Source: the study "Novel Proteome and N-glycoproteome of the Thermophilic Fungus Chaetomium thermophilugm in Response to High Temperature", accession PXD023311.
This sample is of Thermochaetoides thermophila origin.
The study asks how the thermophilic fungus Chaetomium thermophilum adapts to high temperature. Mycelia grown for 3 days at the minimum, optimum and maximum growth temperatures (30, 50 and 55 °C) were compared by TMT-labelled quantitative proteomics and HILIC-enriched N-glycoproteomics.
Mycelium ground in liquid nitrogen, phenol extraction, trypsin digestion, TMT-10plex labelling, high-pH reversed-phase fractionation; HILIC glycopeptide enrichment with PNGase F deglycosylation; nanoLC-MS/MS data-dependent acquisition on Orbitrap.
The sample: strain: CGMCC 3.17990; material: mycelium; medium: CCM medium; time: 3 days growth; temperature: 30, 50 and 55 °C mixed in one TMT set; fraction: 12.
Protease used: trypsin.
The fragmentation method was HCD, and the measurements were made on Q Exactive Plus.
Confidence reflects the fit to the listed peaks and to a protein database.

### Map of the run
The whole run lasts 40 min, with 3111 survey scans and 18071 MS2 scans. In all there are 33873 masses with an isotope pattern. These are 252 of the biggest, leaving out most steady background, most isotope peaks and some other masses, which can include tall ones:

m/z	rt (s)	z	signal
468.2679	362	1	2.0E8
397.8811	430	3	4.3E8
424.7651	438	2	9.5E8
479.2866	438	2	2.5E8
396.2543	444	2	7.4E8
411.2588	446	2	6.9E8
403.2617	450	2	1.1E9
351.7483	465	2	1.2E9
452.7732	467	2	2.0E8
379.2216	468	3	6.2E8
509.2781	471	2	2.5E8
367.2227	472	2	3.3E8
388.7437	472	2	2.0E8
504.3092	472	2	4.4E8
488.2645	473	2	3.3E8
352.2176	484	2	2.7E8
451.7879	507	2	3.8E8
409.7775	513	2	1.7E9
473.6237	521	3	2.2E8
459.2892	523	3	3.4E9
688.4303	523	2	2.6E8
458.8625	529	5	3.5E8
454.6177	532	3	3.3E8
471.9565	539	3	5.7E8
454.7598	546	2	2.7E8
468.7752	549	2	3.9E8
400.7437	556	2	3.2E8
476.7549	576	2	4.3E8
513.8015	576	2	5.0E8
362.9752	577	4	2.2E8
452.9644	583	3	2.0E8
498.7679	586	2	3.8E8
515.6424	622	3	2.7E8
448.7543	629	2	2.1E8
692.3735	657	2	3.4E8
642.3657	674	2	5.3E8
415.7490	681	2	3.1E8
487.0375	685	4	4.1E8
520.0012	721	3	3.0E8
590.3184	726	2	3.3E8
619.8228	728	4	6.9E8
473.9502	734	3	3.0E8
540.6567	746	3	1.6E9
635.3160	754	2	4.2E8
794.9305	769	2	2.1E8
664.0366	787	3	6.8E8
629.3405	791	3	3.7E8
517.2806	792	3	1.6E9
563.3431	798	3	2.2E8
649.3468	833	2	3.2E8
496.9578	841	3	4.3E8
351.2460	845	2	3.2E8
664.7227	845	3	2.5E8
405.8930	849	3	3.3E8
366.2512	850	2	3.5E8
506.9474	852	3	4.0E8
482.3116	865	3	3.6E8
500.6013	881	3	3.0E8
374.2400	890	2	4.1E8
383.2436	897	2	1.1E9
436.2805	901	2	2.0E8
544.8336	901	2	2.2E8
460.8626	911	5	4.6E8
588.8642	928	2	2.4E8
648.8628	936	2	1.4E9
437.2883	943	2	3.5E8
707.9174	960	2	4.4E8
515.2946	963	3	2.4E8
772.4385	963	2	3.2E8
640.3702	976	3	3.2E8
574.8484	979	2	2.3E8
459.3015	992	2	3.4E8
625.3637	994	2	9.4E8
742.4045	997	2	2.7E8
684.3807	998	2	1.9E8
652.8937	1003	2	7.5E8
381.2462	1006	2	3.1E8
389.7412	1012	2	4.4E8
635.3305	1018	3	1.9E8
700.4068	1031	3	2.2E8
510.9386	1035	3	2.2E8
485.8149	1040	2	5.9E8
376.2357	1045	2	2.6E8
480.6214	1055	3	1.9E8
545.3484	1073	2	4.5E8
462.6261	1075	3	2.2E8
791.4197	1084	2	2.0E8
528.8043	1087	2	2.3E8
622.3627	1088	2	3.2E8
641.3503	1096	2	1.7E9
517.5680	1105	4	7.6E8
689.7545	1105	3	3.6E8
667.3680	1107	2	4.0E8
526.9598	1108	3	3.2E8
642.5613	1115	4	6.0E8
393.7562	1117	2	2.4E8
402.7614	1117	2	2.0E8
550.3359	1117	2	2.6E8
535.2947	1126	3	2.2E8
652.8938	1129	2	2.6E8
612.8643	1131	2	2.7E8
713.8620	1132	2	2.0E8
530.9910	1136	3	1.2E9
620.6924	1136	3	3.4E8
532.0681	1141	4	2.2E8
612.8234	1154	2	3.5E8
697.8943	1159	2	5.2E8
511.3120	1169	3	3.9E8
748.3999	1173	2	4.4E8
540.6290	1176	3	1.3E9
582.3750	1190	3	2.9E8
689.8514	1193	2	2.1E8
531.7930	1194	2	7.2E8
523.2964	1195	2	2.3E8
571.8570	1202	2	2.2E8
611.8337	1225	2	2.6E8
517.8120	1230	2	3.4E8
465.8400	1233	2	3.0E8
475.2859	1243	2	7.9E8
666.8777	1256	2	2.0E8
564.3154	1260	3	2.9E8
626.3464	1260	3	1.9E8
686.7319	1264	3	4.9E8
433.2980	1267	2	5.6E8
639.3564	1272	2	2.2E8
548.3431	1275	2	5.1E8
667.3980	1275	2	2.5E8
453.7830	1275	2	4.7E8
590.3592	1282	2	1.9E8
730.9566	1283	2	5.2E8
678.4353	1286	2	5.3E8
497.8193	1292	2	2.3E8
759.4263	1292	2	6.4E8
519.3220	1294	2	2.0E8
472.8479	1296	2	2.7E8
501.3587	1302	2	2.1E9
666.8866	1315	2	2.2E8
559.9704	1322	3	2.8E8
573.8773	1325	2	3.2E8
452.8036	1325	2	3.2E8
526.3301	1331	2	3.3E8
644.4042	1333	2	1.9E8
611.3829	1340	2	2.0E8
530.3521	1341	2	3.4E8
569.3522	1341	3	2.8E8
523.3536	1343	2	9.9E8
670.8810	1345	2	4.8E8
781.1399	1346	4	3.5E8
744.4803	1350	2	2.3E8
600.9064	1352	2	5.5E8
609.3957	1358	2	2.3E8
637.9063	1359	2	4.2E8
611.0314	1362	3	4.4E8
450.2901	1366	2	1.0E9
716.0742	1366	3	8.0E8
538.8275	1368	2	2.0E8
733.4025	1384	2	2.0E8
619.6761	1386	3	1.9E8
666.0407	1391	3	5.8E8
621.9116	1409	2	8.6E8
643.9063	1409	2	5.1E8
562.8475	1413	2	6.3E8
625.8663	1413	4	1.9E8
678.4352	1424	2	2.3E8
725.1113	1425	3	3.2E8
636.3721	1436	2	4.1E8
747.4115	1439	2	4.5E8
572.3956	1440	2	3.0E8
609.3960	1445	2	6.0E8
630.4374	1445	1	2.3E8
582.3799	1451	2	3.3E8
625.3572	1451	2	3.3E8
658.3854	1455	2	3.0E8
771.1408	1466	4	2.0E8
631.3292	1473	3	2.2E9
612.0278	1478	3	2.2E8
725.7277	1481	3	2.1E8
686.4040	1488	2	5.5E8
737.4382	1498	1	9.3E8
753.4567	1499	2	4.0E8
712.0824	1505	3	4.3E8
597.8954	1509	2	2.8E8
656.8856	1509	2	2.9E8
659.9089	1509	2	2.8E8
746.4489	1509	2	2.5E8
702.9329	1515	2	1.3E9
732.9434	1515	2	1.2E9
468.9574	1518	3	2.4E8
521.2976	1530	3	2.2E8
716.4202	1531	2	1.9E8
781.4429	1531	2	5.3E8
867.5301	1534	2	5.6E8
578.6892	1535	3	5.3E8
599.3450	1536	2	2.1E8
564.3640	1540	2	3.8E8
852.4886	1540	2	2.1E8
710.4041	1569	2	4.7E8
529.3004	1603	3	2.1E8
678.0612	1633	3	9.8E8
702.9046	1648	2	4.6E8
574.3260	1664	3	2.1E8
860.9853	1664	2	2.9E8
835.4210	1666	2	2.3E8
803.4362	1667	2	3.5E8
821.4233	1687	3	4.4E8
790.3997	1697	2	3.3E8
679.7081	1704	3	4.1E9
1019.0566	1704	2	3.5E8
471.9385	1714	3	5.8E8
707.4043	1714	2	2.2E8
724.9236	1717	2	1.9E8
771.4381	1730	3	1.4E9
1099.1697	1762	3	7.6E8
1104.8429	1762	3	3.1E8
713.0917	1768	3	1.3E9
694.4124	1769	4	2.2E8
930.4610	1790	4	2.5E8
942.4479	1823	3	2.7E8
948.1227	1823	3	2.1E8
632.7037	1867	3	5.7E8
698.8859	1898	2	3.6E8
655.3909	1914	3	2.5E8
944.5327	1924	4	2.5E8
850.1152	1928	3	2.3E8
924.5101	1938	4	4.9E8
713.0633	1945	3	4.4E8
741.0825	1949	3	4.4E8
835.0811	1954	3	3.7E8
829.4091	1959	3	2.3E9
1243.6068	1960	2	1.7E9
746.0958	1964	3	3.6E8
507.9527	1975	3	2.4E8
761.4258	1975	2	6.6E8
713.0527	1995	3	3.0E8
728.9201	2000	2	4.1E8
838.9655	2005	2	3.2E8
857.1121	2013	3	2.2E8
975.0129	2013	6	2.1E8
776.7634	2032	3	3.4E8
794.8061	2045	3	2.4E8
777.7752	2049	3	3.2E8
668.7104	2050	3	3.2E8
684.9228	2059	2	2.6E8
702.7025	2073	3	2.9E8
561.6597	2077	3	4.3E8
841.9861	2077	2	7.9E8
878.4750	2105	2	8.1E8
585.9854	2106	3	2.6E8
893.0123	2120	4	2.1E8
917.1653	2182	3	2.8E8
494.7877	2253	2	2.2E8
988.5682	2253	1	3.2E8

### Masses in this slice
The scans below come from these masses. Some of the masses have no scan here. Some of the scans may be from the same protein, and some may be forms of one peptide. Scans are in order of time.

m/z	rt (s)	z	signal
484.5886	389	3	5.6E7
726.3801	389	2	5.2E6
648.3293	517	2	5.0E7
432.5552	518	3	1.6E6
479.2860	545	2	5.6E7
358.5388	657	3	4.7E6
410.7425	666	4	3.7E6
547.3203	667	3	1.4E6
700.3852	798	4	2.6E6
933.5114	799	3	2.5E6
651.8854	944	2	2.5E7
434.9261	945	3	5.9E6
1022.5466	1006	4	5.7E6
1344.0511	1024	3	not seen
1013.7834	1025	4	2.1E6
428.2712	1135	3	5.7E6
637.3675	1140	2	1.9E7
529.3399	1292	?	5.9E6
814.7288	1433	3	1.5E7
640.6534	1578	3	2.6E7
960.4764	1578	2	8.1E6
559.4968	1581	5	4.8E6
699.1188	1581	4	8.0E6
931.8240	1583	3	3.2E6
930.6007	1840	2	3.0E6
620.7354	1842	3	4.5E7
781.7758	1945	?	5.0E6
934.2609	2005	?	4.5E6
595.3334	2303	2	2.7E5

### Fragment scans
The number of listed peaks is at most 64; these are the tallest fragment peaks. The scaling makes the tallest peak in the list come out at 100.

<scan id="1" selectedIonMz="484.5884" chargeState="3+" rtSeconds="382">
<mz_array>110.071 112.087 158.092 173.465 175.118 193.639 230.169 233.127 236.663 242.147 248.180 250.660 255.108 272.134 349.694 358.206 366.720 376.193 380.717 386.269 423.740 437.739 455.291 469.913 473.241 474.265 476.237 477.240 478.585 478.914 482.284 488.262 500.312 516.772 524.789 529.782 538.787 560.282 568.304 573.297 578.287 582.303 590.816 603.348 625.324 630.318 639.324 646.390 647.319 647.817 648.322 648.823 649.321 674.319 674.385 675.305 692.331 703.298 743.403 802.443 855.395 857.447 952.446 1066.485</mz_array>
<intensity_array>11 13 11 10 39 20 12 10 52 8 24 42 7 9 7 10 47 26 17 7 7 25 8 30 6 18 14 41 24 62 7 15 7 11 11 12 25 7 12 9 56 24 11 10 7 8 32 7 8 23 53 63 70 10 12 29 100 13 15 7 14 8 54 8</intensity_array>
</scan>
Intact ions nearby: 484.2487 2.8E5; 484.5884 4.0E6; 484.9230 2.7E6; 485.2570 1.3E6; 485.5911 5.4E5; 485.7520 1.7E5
ID: (tmt)-RNPYNTTSNR (99%)
Source protein: Ribosomal protein l34-like protein (CTHT_0071430, G0SFN0, Chaetomium thermophilum)
Peak labels: immonium R-NH3 = 112.087, y1-NH3+ = 158.092, y1+ = 175.118, b1++ = 193.639, intact tag = 230.169, b2-NH3++ = 242.147, b2++ = 250.660, y2-NH3+ = 272.134, y3+ = 376.193, b4++ = 380.717, b1+ = 386.269, b5++ = 437.739, y4+ = 477.240, p-H2O+++ = 478.585, p-NH3+++ = 478.914, b6++ = 488.262, b2+ = 500.312, b7-H2O++ = 529.782, b7++ = 538.787, y5-H2O+ = 560.282, b8-H2O++ = 573.297, y5+ = 578.287, b8++ = 582.303, b9-H2O++ = 630.318, b9++ = 639.324, y6-H2O+ = 674.319, y6-NH3+ = 675.305, y6+ = 692.331, b4-NH3+ = 743.403, y7+ = 855.395, b5-NH3+ = 857.447, y8+ = 952.446, y9+ = 1066.485

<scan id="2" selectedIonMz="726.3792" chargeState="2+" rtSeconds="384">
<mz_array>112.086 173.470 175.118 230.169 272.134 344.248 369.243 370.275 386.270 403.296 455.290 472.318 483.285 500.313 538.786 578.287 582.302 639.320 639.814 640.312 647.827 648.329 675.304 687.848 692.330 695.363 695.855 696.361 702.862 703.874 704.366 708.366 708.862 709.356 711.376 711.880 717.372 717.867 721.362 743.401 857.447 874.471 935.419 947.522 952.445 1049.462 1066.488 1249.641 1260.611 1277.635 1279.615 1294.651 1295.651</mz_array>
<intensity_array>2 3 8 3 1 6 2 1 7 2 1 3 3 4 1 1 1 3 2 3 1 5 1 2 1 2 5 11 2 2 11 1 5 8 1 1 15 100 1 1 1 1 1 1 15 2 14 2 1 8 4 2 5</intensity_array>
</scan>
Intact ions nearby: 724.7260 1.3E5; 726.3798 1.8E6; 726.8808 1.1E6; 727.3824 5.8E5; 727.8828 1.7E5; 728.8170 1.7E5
The same neutral mass as scan 1, in a different charge state and at about the same time. Recurring here: scan 1's b7++, b8++, b9++, y1+, y5+, y6+, y8+ and y9+.
ID: (tmt)-RNPYNTTSNR (99%)
Source protein: Ribosomal protein l34-like protein (CTHT_0071430, G0SFN0, Chaetomium thermophilum)
Peak labels: immonium R-NH3 = 112.086, y1+ = 175.118, intact tag = 230.169, y2-NH3+ = 272.134, b1+ = 386.270, a2+ = 472.318, b2-NH3+ = 483.285, b2+ = 500.313, b7++ = 538.786, y5+ = 578.287, b8++ = 582.302, b9++ = 639.320, y6-NH3+ = 675.304, y6+ = 692.330, p-H2O++ = 717.372, p-NH3++ = 717.867, b4-NH3+ = 743.401, b5-NH3+ = 857.447, b5+ = 874.471, y8-NH3+ = 935.419, y8+ = 952.445, y9-NH3+ = 1049.462, y9+ = 1066.488, a9+ = 1249.641, b9-NH3+ = 1260.611, b9+ = 1277.635

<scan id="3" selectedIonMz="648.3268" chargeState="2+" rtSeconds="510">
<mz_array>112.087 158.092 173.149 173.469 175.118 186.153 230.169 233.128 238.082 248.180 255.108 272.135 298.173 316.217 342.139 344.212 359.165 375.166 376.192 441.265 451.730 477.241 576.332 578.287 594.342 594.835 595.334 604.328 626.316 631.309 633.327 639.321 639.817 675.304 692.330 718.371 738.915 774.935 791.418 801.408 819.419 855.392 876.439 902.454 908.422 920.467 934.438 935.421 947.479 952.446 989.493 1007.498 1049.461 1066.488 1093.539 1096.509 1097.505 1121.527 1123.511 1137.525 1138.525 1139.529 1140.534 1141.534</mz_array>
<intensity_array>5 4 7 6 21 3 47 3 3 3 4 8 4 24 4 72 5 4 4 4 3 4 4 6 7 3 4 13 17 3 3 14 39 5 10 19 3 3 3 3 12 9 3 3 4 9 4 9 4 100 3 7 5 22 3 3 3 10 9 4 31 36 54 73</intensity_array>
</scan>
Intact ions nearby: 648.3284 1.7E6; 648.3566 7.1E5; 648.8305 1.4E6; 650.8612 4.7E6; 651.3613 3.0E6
Compared with scan 1, this peptide measures about 156.10 Da lighter. Recurring here: scan 1's y1+, y3+, y4+, y5+, y6+, y7+ and y8+. Shifted by that mass: that scan's b2+ to 344.212 (b1+ here).
ID: (tmt)-NPYNTTSNR (99%)
Source protein: Ribosomal protein l34-like protein (CTHT_0071430, G0SFN0, Chaetomium thermophilum)
Peak labels: immonium R-NH3 = 112.087, y1-NH3+ = 158.092, y1+ = 175.118, intact tag = 230.169, y2-NH3+ = 272.135, a1+ = 316.217, b1+ = 344.212, y3-NH3+ = 359.165, PYN internal = 375.166, y3+ = 376.192, b2+ = 441.265, y4+ = 477.241, a3+ = 576.332, y5+ = 578.287, b3+ = 604.328, p-H2O++ = 639.321, p-NH3++ = 639.817, y6-NH3+ = 675.304, y6+ = 692.330, b4+ = 718.371, a5+ = 791.418, b5-H2O+ = 801.408, b5+ = 819.419, y7+ = 855.392, b6-H2O+ = 902.454, b6+ = 920.467, y8-H2O+ = 934.438, y8-NH3+ = 935.421, y8+ = 952.446, b7-H2O+ = 989.493, b7+ = 1007.498

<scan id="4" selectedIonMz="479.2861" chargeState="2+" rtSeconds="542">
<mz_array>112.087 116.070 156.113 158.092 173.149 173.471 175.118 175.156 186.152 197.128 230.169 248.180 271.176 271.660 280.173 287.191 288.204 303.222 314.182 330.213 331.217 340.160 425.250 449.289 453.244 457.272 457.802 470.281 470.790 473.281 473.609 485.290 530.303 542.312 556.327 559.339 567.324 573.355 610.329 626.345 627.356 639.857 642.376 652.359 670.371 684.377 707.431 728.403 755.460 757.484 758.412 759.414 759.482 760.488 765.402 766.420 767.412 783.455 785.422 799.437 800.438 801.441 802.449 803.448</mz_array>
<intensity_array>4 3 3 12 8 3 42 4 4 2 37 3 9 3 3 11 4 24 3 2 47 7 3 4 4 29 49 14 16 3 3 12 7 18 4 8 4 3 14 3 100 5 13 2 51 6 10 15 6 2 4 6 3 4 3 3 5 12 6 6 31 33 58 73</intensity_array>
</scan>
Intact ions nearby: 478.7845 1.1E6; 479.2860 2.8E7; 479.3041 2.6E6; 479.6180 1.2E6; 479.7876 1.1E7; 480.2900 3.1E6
ID: (tmt)-TPGGQLR (98%)
Source protein: Ribosomal protein l34-like protein (CTHT_0071430, G0SFN0, Chaetomium thermophilum)
Peak labels: immonium R-NH3 = 112.087, y1-NH3+ = 158.092, y1+ = 175.118, intact tag = 230.169, y2-NH3+ = 271.176, y2+ = 288.204, a1+ = 303.222, y6++ = 314.182, b1+ = 331.217, PGGQ internal = 340.160, PGGQL internal = 453.244, p-H2O++ = 470.281, y4+ = 473.281, b3+ = 485.290, y5+ = 530.303, b4+ = 542.312, y6-NH3+ = 610.329, y6+ = 627.356, a5+ = 642.376, b5-H2O+ = 652.359, b5+ = 670.371, a6+ = 755.460, b6-NH3+ = 766.420, b6+ = 783.455

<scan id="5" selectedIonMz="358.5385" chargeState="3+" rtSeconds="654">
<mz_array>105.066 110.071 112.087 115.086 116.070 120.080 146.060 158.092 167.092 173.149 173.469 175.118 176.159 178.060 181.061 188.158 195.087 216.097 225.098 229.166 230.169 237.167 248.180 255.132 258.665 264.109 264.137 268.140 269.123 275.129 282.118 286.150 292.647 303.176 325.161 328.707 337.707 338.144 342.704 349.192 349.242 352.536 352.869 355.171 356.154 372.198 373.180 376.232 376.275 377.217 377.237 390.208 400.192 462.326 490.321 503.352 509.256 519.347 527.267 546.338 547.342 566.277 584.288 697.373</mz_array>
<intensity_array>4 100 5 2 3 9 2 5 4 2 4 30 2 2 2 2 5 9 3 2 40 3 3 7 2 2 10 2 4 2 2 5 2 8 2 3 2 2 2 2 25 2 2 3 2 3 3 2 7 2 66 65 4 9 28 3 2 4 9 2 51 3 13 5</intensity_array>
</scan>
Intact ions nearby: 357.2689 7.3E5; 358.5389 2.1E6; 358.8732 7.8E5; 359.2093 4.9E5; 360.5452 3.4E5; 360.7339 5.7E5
ID: (tmt)-FLGHSQR (99%)
Source protein: Uncharacterized protein (CTHT_0065700, G0SGB2, Chaetomium thermophilum)
Peak labels: immonium H = 110.071, immonium R-NH3 = 112.087, immonium F = 120.080, y1-NH3+ = 158.092, GH-CO internal = 167.092, y1+ = 175.118, GH internal = 195.087, SQ internal = 216.097, HS internal = 225.098, intact tag = 230.169, y4-H2O++ = 255.132, GHS-H2O internal = 264.109, y4++ = 264.137, GHS internal = 282.118, y2-NH3+ = 286.150, y5++ = 292.647, y2+ = 303.176, b4++ = 342.704, y6++ = 349.192, a1+ = 349.242, p-H2O+++ = 352.536, p-H2O+++ isotope = 352.869, y3-H2O+ = 372.198, y3-NH3+ = 373.180, b5-H2O++ = 377.217, b1+ = 377.237, y3+ = 390.208, a2+ = 462.326, b2+ = 490.321, y4-H2O+ = 509.256, a3+ = 519.347, y4+ = 527.267, b3+ = 547.342, y5-H2O+ = 566.277, y5+ = 584.288, y6+ = 697.373

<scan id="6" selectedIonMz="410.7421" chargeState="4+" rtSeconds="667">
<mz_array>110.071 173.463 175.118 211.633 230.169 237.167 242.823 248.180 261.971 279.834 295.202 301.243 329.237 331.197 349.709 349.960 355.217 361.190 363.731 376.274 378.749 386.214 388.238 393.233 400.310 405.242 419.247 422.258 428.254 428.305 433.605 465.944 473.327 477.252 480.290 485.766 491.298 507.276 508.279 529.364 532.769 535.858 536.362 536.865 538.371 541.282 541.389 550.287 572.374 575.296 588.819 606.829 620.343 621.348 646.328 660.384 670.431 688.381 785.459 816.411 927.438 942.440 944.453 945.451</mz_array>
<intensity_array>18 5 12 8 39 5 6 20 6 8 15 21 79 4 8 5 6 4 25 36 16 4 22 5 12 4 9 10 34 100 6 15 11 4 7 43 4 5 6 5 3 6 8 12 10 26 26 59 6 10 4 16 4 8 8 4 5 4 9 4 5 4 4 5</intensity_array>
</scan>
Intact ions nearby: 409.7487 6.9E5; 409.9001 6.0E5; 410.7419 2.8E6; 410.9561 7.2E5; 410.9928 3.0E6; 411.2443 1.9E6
ID: (tmt)-VVLEDEHGK(tmt)R (99%)
Source protein: Peptidyl-prolyl cis-trans isomerase-like 2 (CTHT_0070810, G0SFH2, Chaetomium thermophilum)
Peak labels: immonium H = 110.071, y1+ = 175.118, intact tag = 230.169, y4+++ = 242.823, y3++ = 295.202, a1+ = 301.243, b1+ = 329.237, y4-NH3++ = 355.217, y4++ = 363.731, a2+ = 400.310, y5-H2O++ = 419.247, y5++ = 428.254, b2+ = 428.305, y6-NH3++ = 477.252, y6++ = 485.766, y7-H2O++ = 541.282, b3+ = 541.389, y7++ = 550.287, y3-NH3+ = 572.374, y8++ = 606.829, b4+ = 670.431, b5+ = 785.459

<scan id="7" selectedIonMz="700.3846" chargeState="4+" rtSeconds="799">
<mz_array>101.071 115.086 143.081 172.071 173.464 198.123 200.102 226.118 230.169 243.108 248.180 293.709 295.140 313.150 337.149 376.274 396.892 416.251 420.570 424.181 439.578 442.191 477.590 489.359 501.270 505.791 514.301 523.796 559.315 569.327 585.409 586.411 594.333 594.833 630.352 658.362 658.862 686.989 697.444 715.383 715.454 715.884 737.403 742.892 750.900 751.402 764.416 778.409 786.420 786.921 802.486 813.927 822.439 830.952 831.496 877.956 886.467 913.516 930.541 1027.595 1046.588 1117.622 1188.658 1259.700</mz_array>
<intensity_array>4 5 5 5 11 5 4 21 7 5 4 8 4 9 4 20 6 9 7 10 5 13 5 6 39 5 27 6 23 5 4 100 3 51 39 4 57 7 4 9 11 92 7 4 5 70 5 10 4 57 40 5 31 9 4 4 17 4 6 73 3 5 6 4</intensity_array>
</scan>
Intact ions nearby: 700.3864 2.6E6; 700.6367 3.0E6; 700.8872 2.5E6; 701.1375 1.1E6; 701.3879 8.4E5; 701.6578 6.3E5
ID: (tmt)-K(tmt)EDSGAAAAGNAAAQPQSEPLK(tmt) (99%)
Source protein: RRM domain-containing protein (CTHT_0034440, G0S6C7, Chaetomium thermophilum)
Peak labels: immonium Q = 101.071, AA-CO internal = 115.086, AA internal = 143.081, GN internal = 172.071, QP-CO internal = 198.123, AQ internal = 200.102, QP internal = 226.118, intact tag = 230.169, AGN internal = 243.108, y3++ = 293.709, PQS-H2O internal = 295.140, PQS internal = 313.150, y1+ = 376.274, b3++ = 416.251, PQSE internal = 442.191, y2+ = 489.359, y7-NH3++ = 505.791, y7++ = 514.301, b6++ = 523.796, b7++ = 559.315, y8-H2O++ = 569.327, y3+ = 586.411, b8++ = 594.833, b9++ = 630.352, b10++ = 658.862, y4-H2O+ = 697.444, y4+ = 715.454, b11++ = 715.884, b12-NH3++ = 742.892, b12++ = 751.402, b13-NH3++ = 778.409, b13++ = 786.921, y5+ = 802.486, b14-NH3++ = 813.927, b14++ = 822.439, b3+ = 831.496, b15-NH3++ = 877.956, b15++ = 886.467, y6-NH3+ = 913.516, y6+ = 930.541, y7+ = 1027.595, b6+ = 1046.588, b7+ = 1117.622, b8+ = 1188.658, b9+ = 1259.700

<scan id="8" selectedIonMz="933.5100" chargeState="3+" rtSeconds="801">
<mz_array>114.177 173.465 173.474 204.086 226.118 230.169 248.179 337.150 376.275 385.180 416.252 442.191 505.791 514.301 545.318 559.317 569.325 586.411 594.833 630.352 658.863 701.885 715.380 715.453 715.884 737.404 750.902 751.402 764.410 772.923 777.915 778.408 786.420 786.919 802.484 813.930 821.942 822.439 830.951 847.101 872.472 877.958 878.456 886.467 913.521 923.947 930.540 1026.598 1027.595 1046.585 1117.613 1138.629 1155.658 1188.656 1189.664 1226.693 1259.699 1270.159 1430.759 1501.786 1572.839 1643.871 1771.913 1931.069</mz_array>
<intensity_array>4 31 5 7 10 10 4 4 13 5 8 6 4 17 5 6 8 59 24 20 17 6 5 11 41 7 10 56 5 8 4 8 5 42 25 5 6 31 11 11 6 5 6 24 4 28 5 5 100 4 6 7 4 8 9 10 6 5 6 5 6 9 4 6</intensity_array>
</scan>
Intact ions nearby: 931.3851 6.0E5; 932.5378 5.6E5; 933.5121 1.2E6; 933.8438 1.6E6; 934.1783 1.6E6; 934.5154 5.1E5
The same neutral mass as scan 7, in a different charge state and at about the same time. The peaks in common include that scan's b15++, y1+, y3+, y4+, y5+, y6+, y7+ and y7++.
ID: (tmt)-K(tmt)EDSGAAAAGNAAAQPQSEPLK(tmt) (99%)
Source protein: RRM domain-containing protein (CTHT_0034440, G0S6C7, Chaetomium thermophilum)
Peak labels: QP internal = 226.118, intact tag = 230.169, y1+ = 376.275, b3++ = 416.252, PQSE internal = 442.191, y7-NH3++ = 505.791, y7++ = 514.301, b7++ = 559.317, y8-H2O++ = 569.325, y3+ = 586.411, b8++ = 594.833, b9++ = 630.352, b10++ = 658.863, y4+ = 715.453, b11++ = 715.884, b12++ = 751.402, b13-H2O++ = 777.915, b13-NH3++ = 778.408, b13++ = 786.919, y5+ = 802.484, b14-NH3++ = 813.930, b14++ = 822.439, b15-NH3++ = 877.958, b15-NH3++ isotope = 878.456, b15++ = 886.467, y6-NH3+ = 913.521, y6+ = 930.540, y7+ = 1027.595, b6+ = 1046.585, b7+ = 1117.613, y8-NH3+ = 1138.629, y8+ = 1155.658, b8+ = 1188.656, b8+ isotope = 1189.664, y9+ = 1226.693, b9+ = 1259.699, b11+ = 1430.759, b12+ = 1501.786, b13+ = 1572.839, b14+ = 1643.871, b15+ = 1771.913

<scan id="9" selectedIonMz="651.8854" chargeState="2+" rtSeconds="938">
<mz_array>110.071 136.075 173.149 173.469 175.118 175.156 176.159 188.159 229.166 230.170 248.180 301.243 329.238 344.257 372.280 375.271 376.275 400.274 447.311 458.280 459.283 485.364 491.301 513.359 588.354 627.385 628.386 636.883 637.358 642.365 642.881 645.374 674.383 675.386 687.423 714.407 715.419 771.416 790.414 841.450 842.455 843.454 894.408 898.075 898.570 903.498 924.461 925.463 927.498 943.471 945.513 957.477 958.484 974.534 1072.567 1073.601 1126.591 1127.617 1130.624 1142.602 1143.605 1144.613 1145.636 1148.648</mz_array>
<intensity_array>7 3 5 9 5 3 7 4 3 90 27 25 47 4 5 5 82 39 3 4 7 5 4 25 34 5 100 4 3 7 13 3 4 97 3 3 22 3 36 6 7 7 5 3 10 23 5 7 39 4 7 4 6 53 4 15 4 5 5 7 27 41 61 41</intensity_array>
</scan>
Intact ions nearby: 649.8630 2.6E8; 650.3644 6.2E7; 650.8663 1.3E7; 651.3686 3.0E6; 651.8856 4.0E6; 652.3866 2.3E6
ID: (tmt)-VAIDSPDK(tmt) (99%)
Source protein: RRM domain-containing protein (CTHT_0034440, G0S6C7, Chaetomium thermophilum)
Peak labels: intact tag = 230.170, a1+ = 301.243, b1+ = 329.238, a2+ = 372.280, y1+ = 376.275, b2+ = 400.274, a3+ = 485.364, y2+ = 491.301, b3+ = 513.359, y3+ = 588.354, b4+ = 628.386, p-H2O++ = 642.881, y4+ = 675.386, a5+ = 687.423, b5+ = 715.419, y5+ = 790.414, y6+ = 903.498, b7+ = 927.498, y7+ = 974.534

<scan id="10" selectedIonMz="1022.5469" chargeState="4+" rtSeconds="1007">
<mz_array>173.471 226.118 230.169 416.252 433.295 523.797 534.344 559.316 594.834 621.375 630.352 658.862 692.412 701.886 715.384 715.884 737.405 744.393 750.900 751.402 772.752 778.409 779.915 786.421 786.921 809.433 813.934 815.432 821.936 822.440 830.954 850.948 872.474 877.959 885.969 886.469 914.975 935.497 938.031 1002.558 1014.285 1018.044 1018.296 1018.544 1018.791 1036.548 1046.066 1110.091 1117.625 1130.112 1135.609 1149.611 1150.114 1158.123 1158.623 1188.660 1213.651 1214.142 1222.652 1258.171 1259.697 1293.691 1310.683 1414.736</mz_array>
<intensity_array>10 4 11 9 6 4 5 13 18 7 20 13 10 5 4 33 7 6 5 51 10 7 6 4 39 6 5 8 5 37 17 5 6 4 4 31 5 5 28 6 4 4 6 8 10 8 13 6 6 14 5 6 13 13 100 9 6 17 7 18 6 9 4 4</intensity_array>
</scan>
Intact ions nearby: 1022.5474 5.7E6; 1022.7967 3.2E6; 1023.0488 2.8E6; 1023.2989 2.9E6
Against scan 7, this peptide measures about 1288.65 Da heavier. Shared peaks include that scan's b9+, b9++, b10++, b11++, b12++, b13++, b14++ and b15++. Moved by the same mass, divided by the ion's charge: scan 7's y3++ to 938.031 (y13++ here), y7++ to 1158.623 (y17++ here).
ID: (tmt)-K(tmt)EDSGAAAAGNAAAQPQSEPLK(tmt)D(cam)VTNEASTGK(tmt) (70%) / something else (30%)
Source protein: RRM domain-containing protein (CTHT_0034440, G0S6C7, Chaetomium thermophilum), if the peptide is right
Peak labels: QP internal = 226.118, intact tag = 230.169, b3++ = 416.252, y2+ = 433.295, b6++ = 523.797, y3+ = 534.344, b7++ = 559.316, b8++ = 594.834, y4+ = 621.375, b9++ = 630.352, b10++ = 658.862, y5+ = 692.412, b11++ = 715.884, b12++ = 751.402, y17+++ = 772.752, b13-NH3++ = 778.409, b13++ = 786.921, b14-NH3++ = 813.934, y18+++ = 815.432, b14++ = 822.440, b15-NH3++ = 877.959, b15++ = 886.469, y7+ = 935.497, y13++ = 938.031, y14++ = 1002.558, p-H2O++++ = 1018.044, p-NH3++++ = 1018.296, y8-H2O+ = 1018.544, y8+ = 1036.548, y15++ = 1046.066, y16++ = 1110.091, b7+ = 1117.625, y9+ = 1135.609, y17-H2O++ = 1149.611, y17-NH3++ = 1150.114, y17++ = 1158.623, b8+ = 1188.660, y18-H2O++ = 1213.651, y18-NH3++ = 1214.142, y18++ = 1222.652, y19++ = 1258.171, b9+ = 1259.697, y20++ = 1293.691, y23++ = 1414.736

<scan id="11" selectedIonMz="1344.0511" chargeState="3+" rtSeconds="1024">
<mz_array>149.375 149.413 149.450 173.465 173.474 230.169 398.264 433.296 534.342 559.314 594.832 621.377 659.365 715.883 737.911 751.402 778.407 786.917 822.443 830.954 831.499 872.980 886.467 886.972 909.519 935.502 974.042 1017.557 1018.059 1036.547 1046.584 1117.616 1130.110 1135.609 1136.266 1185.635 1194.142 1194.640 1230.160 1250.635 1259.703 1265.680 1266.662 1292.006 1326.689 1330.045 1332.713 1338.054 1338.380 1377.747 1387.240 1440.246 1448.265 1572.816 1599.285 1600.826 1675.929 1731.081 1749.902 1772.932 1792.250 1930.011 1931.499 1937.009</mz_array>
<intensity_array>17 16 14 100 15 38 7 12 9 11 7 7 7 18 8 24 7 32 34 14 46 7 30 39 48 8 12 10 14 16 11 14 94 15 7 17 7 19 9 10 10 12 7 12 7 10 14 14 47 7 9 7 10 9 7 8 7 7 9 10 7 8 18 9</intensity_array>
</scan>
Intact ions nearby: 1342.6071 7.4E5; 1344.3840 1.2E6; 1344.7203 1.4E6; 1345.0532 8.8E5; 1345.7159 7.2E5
Relative to scan 7, the neutral mass is about 1231.62 Da heavier. Recurring here: scan 7's b7++, b8++, b9+, b11++, b12++, b13++, b14++ and b15++. Moved by the same mass, divided by the ion's charge: that scan's y3++ to 909.519 (y13++ here), y7++ to 1130.110 (y17++ here).
ID: (tmt)-K(tmt)EDSGAAAAGNAAAQPQSEPLK(tmt)DVTNEASTGK(tmt) (99%)
Source protein: RRM domain-containing protein (CTHT_0034440, G0S6C7, Chaetomium thermophilum)
Peak labels: intact tag = 230.169, y2+ = 433.296, y3+ = 534.342, b7++ = 559.314, b8++ = 594.832, y4+ = 621.377, b11++ = 715.883, b12++ = 751.402, b13-NH3++ = 778.407, b13++ = 786.917, b14++ = 822.443, b3+ = 831.499, b15++ = 886.467, b15++ isotope = 886.972, y13++ = 909.519, y7+ = 935.502, y14++ = 974.042, y15++ = 1017.557, y15++ isotope = 1018.059, y8+ = 1036.547, b6+ = 1046.584, b7+ = 1117.616, y17++ = 1130.110, y9+ = 1135.609, y18-NH3++ = 1185.635, y18++ = 1194.142, y10+ = 1250.635, b9+ = 1259.703, p-H2O+++ = 1338.054, p-NH3+++ = 1338.380, b23++ = 1448.265, b13+ = 1572.816

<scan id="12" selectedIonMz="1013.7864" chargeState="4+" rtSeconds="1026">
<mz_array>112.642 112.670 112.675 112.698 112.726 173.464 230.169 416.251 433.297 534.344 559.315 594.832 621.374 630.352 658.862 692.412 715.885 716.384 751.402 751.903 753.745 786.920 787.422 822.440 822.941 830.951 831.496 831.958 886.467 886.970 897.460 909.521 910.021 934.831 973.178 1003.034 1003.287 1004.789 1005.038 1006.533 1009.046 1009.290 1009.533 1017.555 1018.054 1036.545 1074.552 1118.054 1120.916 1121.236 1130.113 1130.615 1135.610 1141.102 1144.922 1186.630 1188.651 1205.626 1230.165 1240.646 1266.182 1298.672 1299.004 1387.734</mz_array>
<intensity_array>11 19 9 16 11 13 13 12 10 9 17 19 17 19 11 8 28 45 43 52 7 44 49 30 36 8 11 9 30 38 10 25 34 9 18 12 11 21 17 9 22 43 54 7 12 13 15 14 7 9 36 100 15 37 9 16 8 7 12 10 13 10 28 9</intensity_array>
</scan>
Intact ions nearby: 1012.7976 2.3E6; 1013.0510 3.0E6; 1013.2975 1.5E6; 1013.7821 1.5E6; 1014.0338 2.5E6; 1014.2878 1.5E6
ID: none found

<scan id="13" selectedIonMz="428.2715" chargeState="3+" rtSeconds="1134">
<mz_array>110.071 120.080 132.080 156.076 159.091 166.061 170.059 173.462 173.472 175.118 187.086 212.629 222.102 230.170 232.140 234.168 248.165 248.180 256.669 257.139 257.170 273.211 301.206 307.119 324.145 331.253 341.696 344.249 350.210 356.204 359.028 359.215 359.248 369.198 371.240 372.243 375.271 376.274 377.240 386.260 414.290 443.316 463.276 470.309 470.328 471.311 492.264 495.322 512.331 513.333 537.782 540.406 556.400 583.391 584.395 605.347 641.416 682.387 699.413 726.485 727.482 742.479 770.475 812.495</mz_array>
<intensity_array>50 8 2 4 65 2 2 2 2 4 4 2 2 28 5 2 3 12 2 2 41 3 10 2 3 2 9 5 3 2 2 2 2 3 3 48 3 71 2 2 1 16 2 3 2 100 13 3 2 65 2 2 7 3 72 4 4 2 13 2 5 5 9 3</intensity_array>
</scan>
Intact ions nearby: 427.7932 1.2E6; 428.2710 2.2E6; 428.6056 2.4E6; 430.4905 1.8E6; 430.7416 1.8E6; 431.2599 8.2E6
ID: (tmt)-AAVLWHK(tmt) (99%)
Source protein: Mediator of RNA polymerase II transcription subunit 31 (CTHT_0015060, G0S1W4, Chaetomium thermophilum)
Peak labels: immonium H = 110.071, immonium W = 159.091, intact tag = 230.170, y2++ = 257.170, a1+ = 273.211, b1+ = 301.206, WH internal = 324.145, y3-NH3++ = 341.696, a2+ = 344.249, y3++ = 350.210, y1-NH3+ = 359.248, b2+ = 372.243, y1+ = 376.274, a3+ = 443.316, b3+ = 471.311, y2-H2O+ = 495.322, y2+ = 513.333, a4+ = 556.400, b4+ = 584.395, y3-NH3+ = 682.387, y3+ = 699.413, a5+ = 742.479, b5+ = 770.475, y4+ = 812.495

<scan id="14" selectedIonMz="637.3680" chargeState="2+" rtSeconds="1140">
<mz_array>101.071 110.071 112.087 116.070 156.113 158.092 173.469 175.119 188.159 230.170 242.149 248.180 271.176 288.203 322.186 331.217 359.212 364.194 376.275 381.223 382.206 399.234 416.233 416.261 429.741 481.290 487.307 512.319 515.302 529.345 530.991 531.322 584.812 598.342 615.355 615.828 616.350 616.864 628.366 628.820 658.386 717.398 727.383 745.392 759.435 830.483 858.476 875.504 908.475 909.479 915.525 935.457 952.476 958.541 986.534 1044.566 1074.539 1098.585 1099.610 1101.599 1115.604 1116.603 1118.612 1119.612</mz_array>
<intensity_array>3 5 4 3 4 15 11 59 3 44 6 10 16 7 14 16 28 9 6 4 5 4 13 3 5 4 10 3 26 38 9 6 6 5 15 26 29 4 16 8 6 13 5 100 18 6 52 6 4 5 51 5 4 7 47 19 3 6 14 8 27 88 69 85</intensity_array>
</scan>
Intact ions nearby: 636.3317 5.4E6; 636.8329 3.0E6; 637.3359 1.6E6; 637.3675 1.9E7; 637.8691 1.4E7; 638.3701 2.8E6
ID: (tmt)-EGVTELQLR (99%)
Source protein: Nucleoporin NUP49 (NUP49, G0S4X2, Chaetomium thermophilum)
Peak labels: immonium Q = 101.071, immonium R-NH3 = 112.087, y1-NH3+ = 158.092, y1+ = 175.119, intact tag = 230.170, LQ internal = 242.149, y2-NH3+ = 271.176, y2+ = 288.203, a1+ = 331.217, b1+ = 359.212, y3-NH3+ = 399.234, b2+ = 416.233, y3+ = 416.261, a3+ = 487.307, y4-NH3+ = 512.319, b3+ = 515.302, y4+ = 529.345, b4-H2O+ = 598.342, b4+ = 616.350, p-H2O++ = 628.366, y5+ = 658.386, a5+ = 717.398, b5-H2O+ = 727.383, b5+ = 745.392, y6+ = 759.435, a6+ = 830.483, b6+ = 858.476, y8+ = 915.525, a7+ = 958.541, b7+ = 986.534, b8+ = 1099.610

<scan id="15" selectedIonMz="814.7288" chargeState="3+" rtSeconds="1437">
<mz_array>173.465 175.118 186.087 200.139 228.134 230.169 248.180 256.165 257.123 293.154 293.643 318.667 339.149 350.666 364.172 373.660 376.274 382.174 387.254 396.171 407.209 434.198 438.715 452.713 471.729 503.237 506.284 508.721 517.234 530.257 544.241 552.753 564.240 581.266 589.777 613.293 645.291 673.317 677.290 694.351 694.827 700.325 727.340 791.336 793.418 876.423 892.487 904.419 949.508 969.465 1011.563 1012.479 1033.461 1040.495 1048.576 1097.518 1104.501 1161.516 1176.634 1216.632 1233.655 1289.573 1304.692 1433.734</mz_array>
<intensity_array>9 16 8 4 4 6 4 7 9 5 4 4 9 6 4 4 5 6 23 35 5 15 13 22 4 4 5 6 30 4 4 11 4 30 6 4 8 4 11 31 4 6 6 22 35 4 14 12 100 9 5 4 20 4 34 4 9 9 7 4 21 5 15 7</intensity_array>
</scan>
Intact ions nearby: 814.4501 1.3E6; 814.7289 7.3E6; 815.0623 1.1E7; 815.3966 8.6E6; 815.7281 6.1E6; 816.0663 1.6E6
ID: not identified

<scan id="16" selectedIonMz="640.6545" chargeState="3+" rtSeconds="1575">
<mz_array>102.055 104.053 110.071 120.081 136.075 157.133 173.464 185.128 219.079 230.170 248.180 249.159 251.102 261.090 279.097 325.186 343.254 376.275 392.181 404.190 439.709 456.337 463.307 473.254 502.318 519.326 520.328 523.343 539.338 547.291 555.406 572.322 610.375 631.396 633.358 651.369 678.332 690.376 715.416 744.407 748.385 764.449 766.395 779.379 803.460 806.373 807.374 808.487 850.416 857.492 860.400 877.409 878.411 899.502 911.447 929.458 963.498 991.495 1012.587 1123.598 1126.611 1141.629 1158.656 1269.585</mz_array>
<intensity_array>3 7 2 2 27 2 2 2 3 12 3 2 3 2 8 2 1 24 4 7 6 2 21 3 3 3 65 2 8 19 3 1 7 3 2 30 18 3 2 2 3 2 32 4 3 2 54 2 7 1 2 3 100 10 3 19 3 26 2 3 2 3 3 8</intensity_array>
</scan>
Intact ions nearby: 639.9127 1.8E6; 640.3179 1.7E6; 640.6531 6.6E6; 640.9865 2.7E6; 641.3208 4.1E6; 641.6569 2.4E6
ID: (tmt)-TTDMEAIYDMGSK(tmt) (99%)
Source protein: RuvB-like helicase (CTHT_0006170, G0RYC2, Chaetomium thermophilum)
Peak labels: immonium E = 102.055, immonium M = 104.053, immonium Y = 136.075, AI-CO internal = 157.133, AI internal = 185.128, intact tag = 230.170, YD-CO internal = 251.102, ME internal = 261.090, YD internal = 279.097, y1+ = 376.275, IYD internal = 392.181, y2+ = 463.307, y3-H2O+ = 502.318, y3+ = 520.328, b3+ = 547.291, y4-H2O+ = 633.358, y4+ = 651.369, b4+ = 678.332, y5-H2O+ = 748.385, y5+ = 766.395, a5+ = 779.379, b5+ = 807.374, a6+ = 850.416, b6-H2O+ = 860.400, b6+ = 878.411, y6-H2O+ = 911.447, y6+ = 929.458, a7+ = 963.498, b7+ = 991.495, b9+ = 1269.585

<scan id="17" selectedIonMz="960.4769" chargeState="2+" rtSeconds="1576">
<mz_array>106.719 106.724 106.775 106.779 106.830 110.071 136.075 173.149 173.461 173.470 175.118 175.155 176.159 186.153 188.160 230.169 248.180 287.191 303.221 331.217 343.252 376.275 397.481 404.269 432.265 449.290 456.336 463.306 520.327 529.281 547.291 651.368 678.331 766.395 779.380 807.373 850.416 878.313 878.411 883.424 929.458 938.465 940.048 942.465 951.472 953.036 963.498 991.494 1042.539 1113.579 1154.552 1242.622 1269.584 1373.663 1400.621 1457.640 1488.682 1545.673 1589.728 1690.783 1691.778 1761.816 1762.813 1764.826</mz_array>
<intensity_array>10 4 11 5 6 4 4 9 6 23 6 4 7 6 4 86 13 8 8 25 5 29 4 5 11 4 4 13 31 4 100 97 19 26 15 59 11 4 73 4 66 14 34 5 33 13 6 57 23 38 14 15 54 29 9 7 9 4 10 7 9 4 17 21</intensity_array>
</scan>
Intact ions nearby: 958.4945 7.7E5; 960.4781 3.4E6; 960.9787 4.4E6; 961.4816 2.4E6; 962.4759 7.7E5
The same neutral mass as scan 16, at another charge and at about the same time. Shared peaks include that scan's b7+, b9+, y1+, y2+, y3+, y4+, y5+ and y6+.
ID: (tmt)-TTDMEAIYDMGSK(tmt) (99%)
Source protein: RuvB-like helicase (CTHT_0006170, G0RYC2, Chaetomium thermophilum)
Peak labels: immonium Y = 136.075, intact tag = 230.169, a1+ = 303.221, b1+ = 331.217, y1+ = 376.275, a2+ = 404.269, b2+ = 432.265, y2+ = 463.306, y3+ = 520.327, b3-H2O+ = 529.281, b3+ = 547.291, y4+ = 651.368, b4+ = 678.331, y5+ = 766.395, a5+ = 779.380, b5+ = 807.373, a6+ = 850.416, b6+ = 878.411, y6+ = 929.458, p-H2O++ = 951.472, a7+ = 963.498, b7+ = 991.494, y7+ = 1042.539, y8+ = 1113.579, b8+ = 1154.552, y9+ = 1242.622, b9+ = 1269.584, y10+ = 1373.663, b10+ = 1400.621, b11+ = 1457.640, y11+ = 1488.682, y12+ = 1589.728

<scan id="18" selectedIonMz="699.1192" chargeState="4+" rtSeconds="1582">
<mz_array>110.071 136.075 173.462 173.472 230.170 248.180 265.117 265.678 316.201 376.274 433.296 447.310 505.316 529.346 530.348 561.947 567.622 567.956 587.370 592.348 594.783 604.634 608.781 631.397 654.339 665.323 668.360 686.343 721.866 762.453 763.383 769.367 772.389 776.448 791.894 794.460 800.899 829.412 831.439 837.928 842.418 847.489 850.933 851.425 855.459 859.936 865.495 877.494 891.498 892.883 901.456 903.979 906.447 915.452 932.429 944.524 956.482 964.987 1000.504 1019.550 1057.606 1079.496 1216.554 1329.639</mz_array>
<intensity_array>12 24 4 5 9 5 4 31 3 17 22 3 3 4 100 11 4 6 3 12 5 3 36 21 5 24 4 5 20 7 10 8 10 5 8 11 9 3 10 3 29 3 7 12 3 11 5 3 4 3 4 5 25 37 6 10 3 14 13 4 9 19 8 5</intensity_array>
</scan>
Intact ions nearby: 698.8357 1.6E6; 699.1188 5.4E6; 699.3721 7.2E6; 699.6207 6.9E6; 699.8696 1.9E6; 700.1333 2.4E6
ID: (tmt)-HTADDYFHILTGTQVAYTPGK(tmt) (99%)
Source protein: C-8 sterol isomerase (CTHT_0062240, G0SE32, Chaetomium thermophilum)
Peak labels: immonium H = 110.071, immonium Y = 136.075, intact tag = 230.170, YT internal = 265.117, y3++ = 265.678, y4++ = 316.201, y1+ = 376.274, y2+ = 433.296, y3+ = 530.348, b13+++ = 567.956, b8++ = 608.781, y4+ = 631.397, b4+ = 654.339, b9++ = 665.323, b10++ = 721.866, b11-H2O++ = 763.383, b5+ = 769.367, b11++ = 772.389, y5-H2O+ = 776.448, b12-H2O++ = 791.894, y5+ = 794.460, b12++ = 800.899, b13-H2O++ = 842.418, y6-H2O+ = 847.489, b13++ = 851.425, y6+ = 865.495, b14-H2O++ = 906.447, b14++ = 915.452, b6+ = 932.429, b15++ = 964.987, b16++ = 1000.504, b7+ = 1079.496, b8+ = 1216.554, b9+ = 1329.639

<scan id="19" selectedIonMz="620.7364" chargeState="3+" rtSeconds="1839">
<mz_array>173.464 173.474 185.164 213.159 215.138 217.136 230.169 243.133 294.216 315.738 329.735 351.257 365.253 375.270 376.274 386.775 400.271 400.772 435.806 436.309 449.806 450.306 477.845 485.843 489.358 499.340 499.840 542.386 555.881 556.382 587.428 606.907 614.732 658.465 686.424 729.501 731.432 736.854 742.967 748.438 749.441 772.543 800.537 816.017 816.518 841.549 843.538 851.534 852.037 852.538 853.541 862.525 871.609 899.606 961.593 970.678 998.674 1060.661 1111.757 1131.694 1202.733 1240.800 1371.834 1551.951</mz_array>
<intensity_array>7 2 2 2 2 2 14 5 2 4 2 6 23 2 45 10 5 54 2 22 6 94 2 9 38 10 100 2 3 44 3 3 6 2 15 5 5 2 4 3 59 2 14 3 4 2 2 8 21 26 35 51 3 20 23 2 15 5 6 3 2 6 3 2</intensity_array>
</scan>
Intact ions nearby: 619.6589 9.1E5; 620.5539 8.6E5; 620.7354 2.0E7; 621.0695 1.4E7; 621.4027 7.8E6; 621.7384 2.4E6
ID: (tmt)-K(tmt)AAAVVLEMIK(tmt) (99%)
Source protein: RuvB-like helicase (CTHT_0006170, G0RYC2, Chaetomium thermophilum)
Peak labels: VL-CO internal = 185.164, VL internal = 213.159, LE-CO internal = 215.138, intact tag = 230.169, LE internal = 243.133, b1++ = 294.216, b2++ = 329.735, b3++ = 365.253, y1+ = 376.274, b4++ = 400.772, b5++ = 450.306, y2+ = 489.358, b6++ = 499.840, b7++ = 556.382, b1+ = 587.428, p-H2O+++ = 614.732, b2+ = 658.465, b9++ = 686.424, b3+ = 729.501, y4-H2O+ = 731.432, b10++ = 742.967, y4+ = 749.441, a4+ = 772.543, b4+ = 800.537, y5+ = 862.525, a5+ = 871.609, b5+ = 899.606, y6+ = 961.593, a6+ = 970.678, b6+ = 998.674, y7+ = 1060.661, b7+ = 1111.757, y8+ = 1131.694, y9+ = 1202.733, b8+ = 1240.800, b9+ = 1371.834

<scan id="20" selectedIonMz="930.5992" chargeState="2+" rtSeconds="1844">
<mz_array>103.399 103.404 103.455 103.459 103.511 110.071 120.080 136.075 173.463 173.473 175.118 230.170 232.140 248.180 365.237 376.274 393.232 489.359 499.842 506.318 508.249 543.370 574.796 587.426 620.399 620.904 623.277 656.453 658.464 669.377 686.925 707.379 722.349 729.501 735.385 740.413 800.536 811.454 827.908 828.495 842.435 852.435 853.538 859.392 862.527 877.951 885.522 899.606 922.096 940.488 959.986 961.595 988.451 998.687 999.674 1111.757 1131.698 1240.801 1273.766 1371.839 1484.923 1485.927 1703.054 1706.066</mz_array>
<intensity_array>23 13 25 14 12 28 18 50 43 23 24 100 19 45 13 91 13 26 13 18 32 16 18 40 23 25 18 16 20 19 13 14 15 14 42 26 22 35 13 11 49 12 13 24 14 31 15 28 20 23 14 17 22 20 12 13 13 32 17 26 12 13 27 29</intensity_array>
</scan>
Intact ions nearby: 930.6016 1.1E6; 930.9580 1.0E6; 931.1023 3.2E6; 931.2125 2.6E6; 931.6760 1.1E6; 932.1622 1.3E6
Same neutral mass as scan 19, in a different charge state and at about the same time. The peaks in common include scan 19's b7+, b8+, b9+, y1+, y2+, y5+, y6+ and y8+.
ID: (tmt)-K(tmt)AAAVVLEMIK(tmt) (99%)
Source protein: RuvB-like helicase (CTHT_0006170, G0RYC2, Chaetomium thermophilum)
Peak labels: intact tag = 230.170, y1+ = 376.274, y2+ = 489.359, b6++ = 499.842, b1+ = 587.426, y3+ = 620.399, b8++ = 620.904, b2+ = 658.464, b3+ = 729.501, b4+ = 800.536, y5+ = 862.527, b5+ = 899.606, y6+ = 961.595, b7+ = 1111.757, y8+ = 1131.698, b8+ = 1240.801, y10+ = 1273.766, b9+ = 1371.839, b10+ = 1484.923, b10+ isotope = 1485.927

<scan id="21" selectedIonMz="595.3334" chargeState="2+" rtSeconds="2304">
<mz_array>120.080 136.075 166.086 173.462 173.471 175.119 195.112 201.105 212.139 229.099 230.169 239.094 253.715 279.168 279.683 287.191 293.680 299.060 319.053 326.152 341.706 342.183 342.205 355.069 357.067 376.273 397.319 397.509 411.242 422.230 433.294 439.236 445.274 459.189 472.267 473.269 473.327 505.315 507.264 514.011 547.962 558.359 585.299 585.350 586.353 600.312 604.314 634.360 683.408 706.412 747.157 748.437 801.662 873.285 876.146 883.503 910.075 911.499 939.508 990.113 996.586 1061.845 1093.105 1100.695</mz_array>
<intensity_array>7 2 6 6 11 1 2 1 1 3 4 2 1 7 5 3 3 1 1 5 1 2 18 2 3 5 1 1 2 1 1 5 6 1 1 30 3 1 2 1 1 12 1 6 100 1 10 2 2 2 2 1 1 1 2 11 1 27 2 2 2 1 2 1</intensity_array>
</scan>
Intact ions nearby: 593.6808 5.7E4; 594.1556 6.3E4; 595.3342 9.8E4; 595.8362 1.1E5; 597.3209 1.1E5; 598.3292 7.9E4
ID: (tmt)-GWIPPMLF (98%)
Source protein: C-8 sterol isomerase (CTHT_0062240, G0SE32, Chaetomium thermophilum)
Peak labels: immonium F = 120.080, y1+ = 166.086, PP internal = 195.112, PM-CO internal = 201.105, PM internal = 229.099, intact tag = 230.169, y2+ = 279.168, b1+ = 287.191, PPM internal = 326.152, PML internal = 342.183, IPPM internal = 439.236, a2+ = 445.274, b2+ = 473.269, y4+ = 507.264, a3+ = 558.359, b3+ = 586.353, y5+ = 604.314, b4+ = 683.408, a6+ = 883.503, b6+ = 911.499

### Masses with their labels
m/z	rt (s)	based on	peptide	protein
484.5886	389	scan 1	(tmt)-RNPYNTTSNR	Ribosomal protein l34-like protein (G0SFN0)
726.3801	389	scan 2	(tmt)-RNPYNTTSNR	Ribosomal protein l34-like protein (G0SFN0)
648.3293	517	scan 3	(tmt)-NPYNTTSNR	Ribosomal protein l34-like protein (G0SFN0)
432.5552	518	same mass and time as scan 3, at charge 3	(tmt)-NPYNTTSNR	Ribosomal protein l34-like protein (G0SFN0)
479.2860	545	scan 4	(tmt)-TPGGQLR	Ribosomal protein l34-like protein (G0SFN0)
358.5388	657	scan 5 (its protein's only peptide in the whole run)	(tmt)-FLGHSQR	Uncharacterized protein (G0SGB2) (rests on one peptide)
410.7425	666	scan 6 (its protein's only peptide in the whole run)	(tmt)-VVLEDEHGK(tmt)R	Peptidyl-prolyl cis-trans isomerase-like 2 (G0SFH2) (rests on one peptide)
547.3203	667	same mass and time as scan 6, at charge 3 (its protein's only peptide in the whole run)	(tmt)-VVLEDEHGK(tmt)R	Peptidyl-prolyl cis-trans isomerase-like 2 (G0SFH2) (rests on one peptide)
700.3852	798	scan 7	(tmt)-K(tmt)EDSGAAAAGNAAAQPQSEPLK(tmt)	RRM domain-containing protein (G0S6C7)
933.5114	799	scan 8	(tmt)-K(tmt)EDSGAAAAGNAAAQPQSEPLK(tmt)	RRM domain-containing protein (G0S6C7)
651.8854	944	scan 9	(tmt)-VAIDSPDK(tmt)	RRM domain-containing protein (G0S6C7)
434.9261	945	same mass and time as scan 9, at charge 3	(tmt)-VAIDSPDK(tmt)	RRM domain-containing protein (G0S6C7)
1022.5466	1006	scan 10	(tmt)-K(tmt)EDSGAAAAGNAAAQPQSEPLK(tmt)D(cam)VTNEASTGK(tmt) (uncertain)	RRM domain-containing protein (G0S6C7), if the peptide is right
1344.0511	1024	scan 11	(tmt)-K(tmt)EDSGAAAAGNAAAQPQSEPLK(tmt)DVTNEASTGK(tmt)	RRM domain-containing protein (G0S6C7)
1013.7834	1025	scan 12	unassigned	-
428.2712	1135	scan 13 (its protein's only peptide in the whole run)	(tmt)-AAVLWHK(tmt)	Mediator of RNA polymerase II transcription subunit 31 (G0S1W4) (rests on one peptide)
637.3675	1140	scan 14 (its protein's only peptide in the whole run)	(tmt)-EGVTELQLR	NUP49 (rests on one peptide)
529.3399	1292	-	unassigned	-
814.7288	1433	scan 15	unassigned	-
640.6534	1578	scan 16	(tmt)-TTDMEAIYDMGSK(tmt)	RuvB-like helicase (G0RYC2)
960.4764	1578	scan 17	(tmt)-TTDMEAIYDMGSK(tmt)	RuvB-like helicase (G0RYC2)
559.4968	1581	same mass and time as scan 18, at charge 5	(tmt)-HTADDYFHILTGTQVAYTPGK(tmt)	C-8 sterol isomerase (G0SE32)
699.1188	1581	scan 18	(tmt)-HTADDYFHILTGTQVAYTPGK(tmt)	C-8 sterol isomerase (G0SE32)
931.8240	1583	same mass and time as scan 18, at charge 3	(tmt)-HTADDYFHILTGTQVAYTPGK(tmt)	C-8 sterol isomerase (G0SE32)
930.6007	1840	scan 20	(tmt)-K(tmt)AAAVVLEMIK(tmt)	RuvB-like helicase (G0RYC2)
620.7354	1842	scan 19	(tmt)-K(tmt)AAAVVLEMIK(tmt)	RuvB-like helicase (G0RYC2)
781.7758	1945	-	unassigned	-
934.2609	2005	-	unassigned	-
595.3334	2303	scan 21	(tmt)-GWIPPMLF	C-8 sterol isomerase (G0SE32)

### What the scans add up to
- Scans 1, 2, 3 and 4: 3 peptides of Ribosomal protein l34-like protein (CTHT_0071430, G0SFN0, Chaetomium thermophilum). These scans cover residues 11-20 and 26-32 of its 119 residues.
- Scans 7, 8, 9 and 11: 3 peptides of RRM domain-containing protein (CTHT_0034440, G0S6C7, Chaetomium thermophilum). These scans cover residues 182-213 and 329-336 of its 369 residues. Scan 10 may belong here too.
- Scans 16, 17, 19 and 20: 2 peptides of RuvB-like helicase (CTHT_0006170, G0RYC2, Chaetomium thermophilum). These scans cover residues 54-64 and 164-176 of its 488 residues.
- Scans 18 and 21: 2 peptides of C-8 sterol isomerase (CTHT_0062240, G0SE32, Chaetomium thermophilum). These scans cover residues 143-163 and 199-206 of its 242 residues.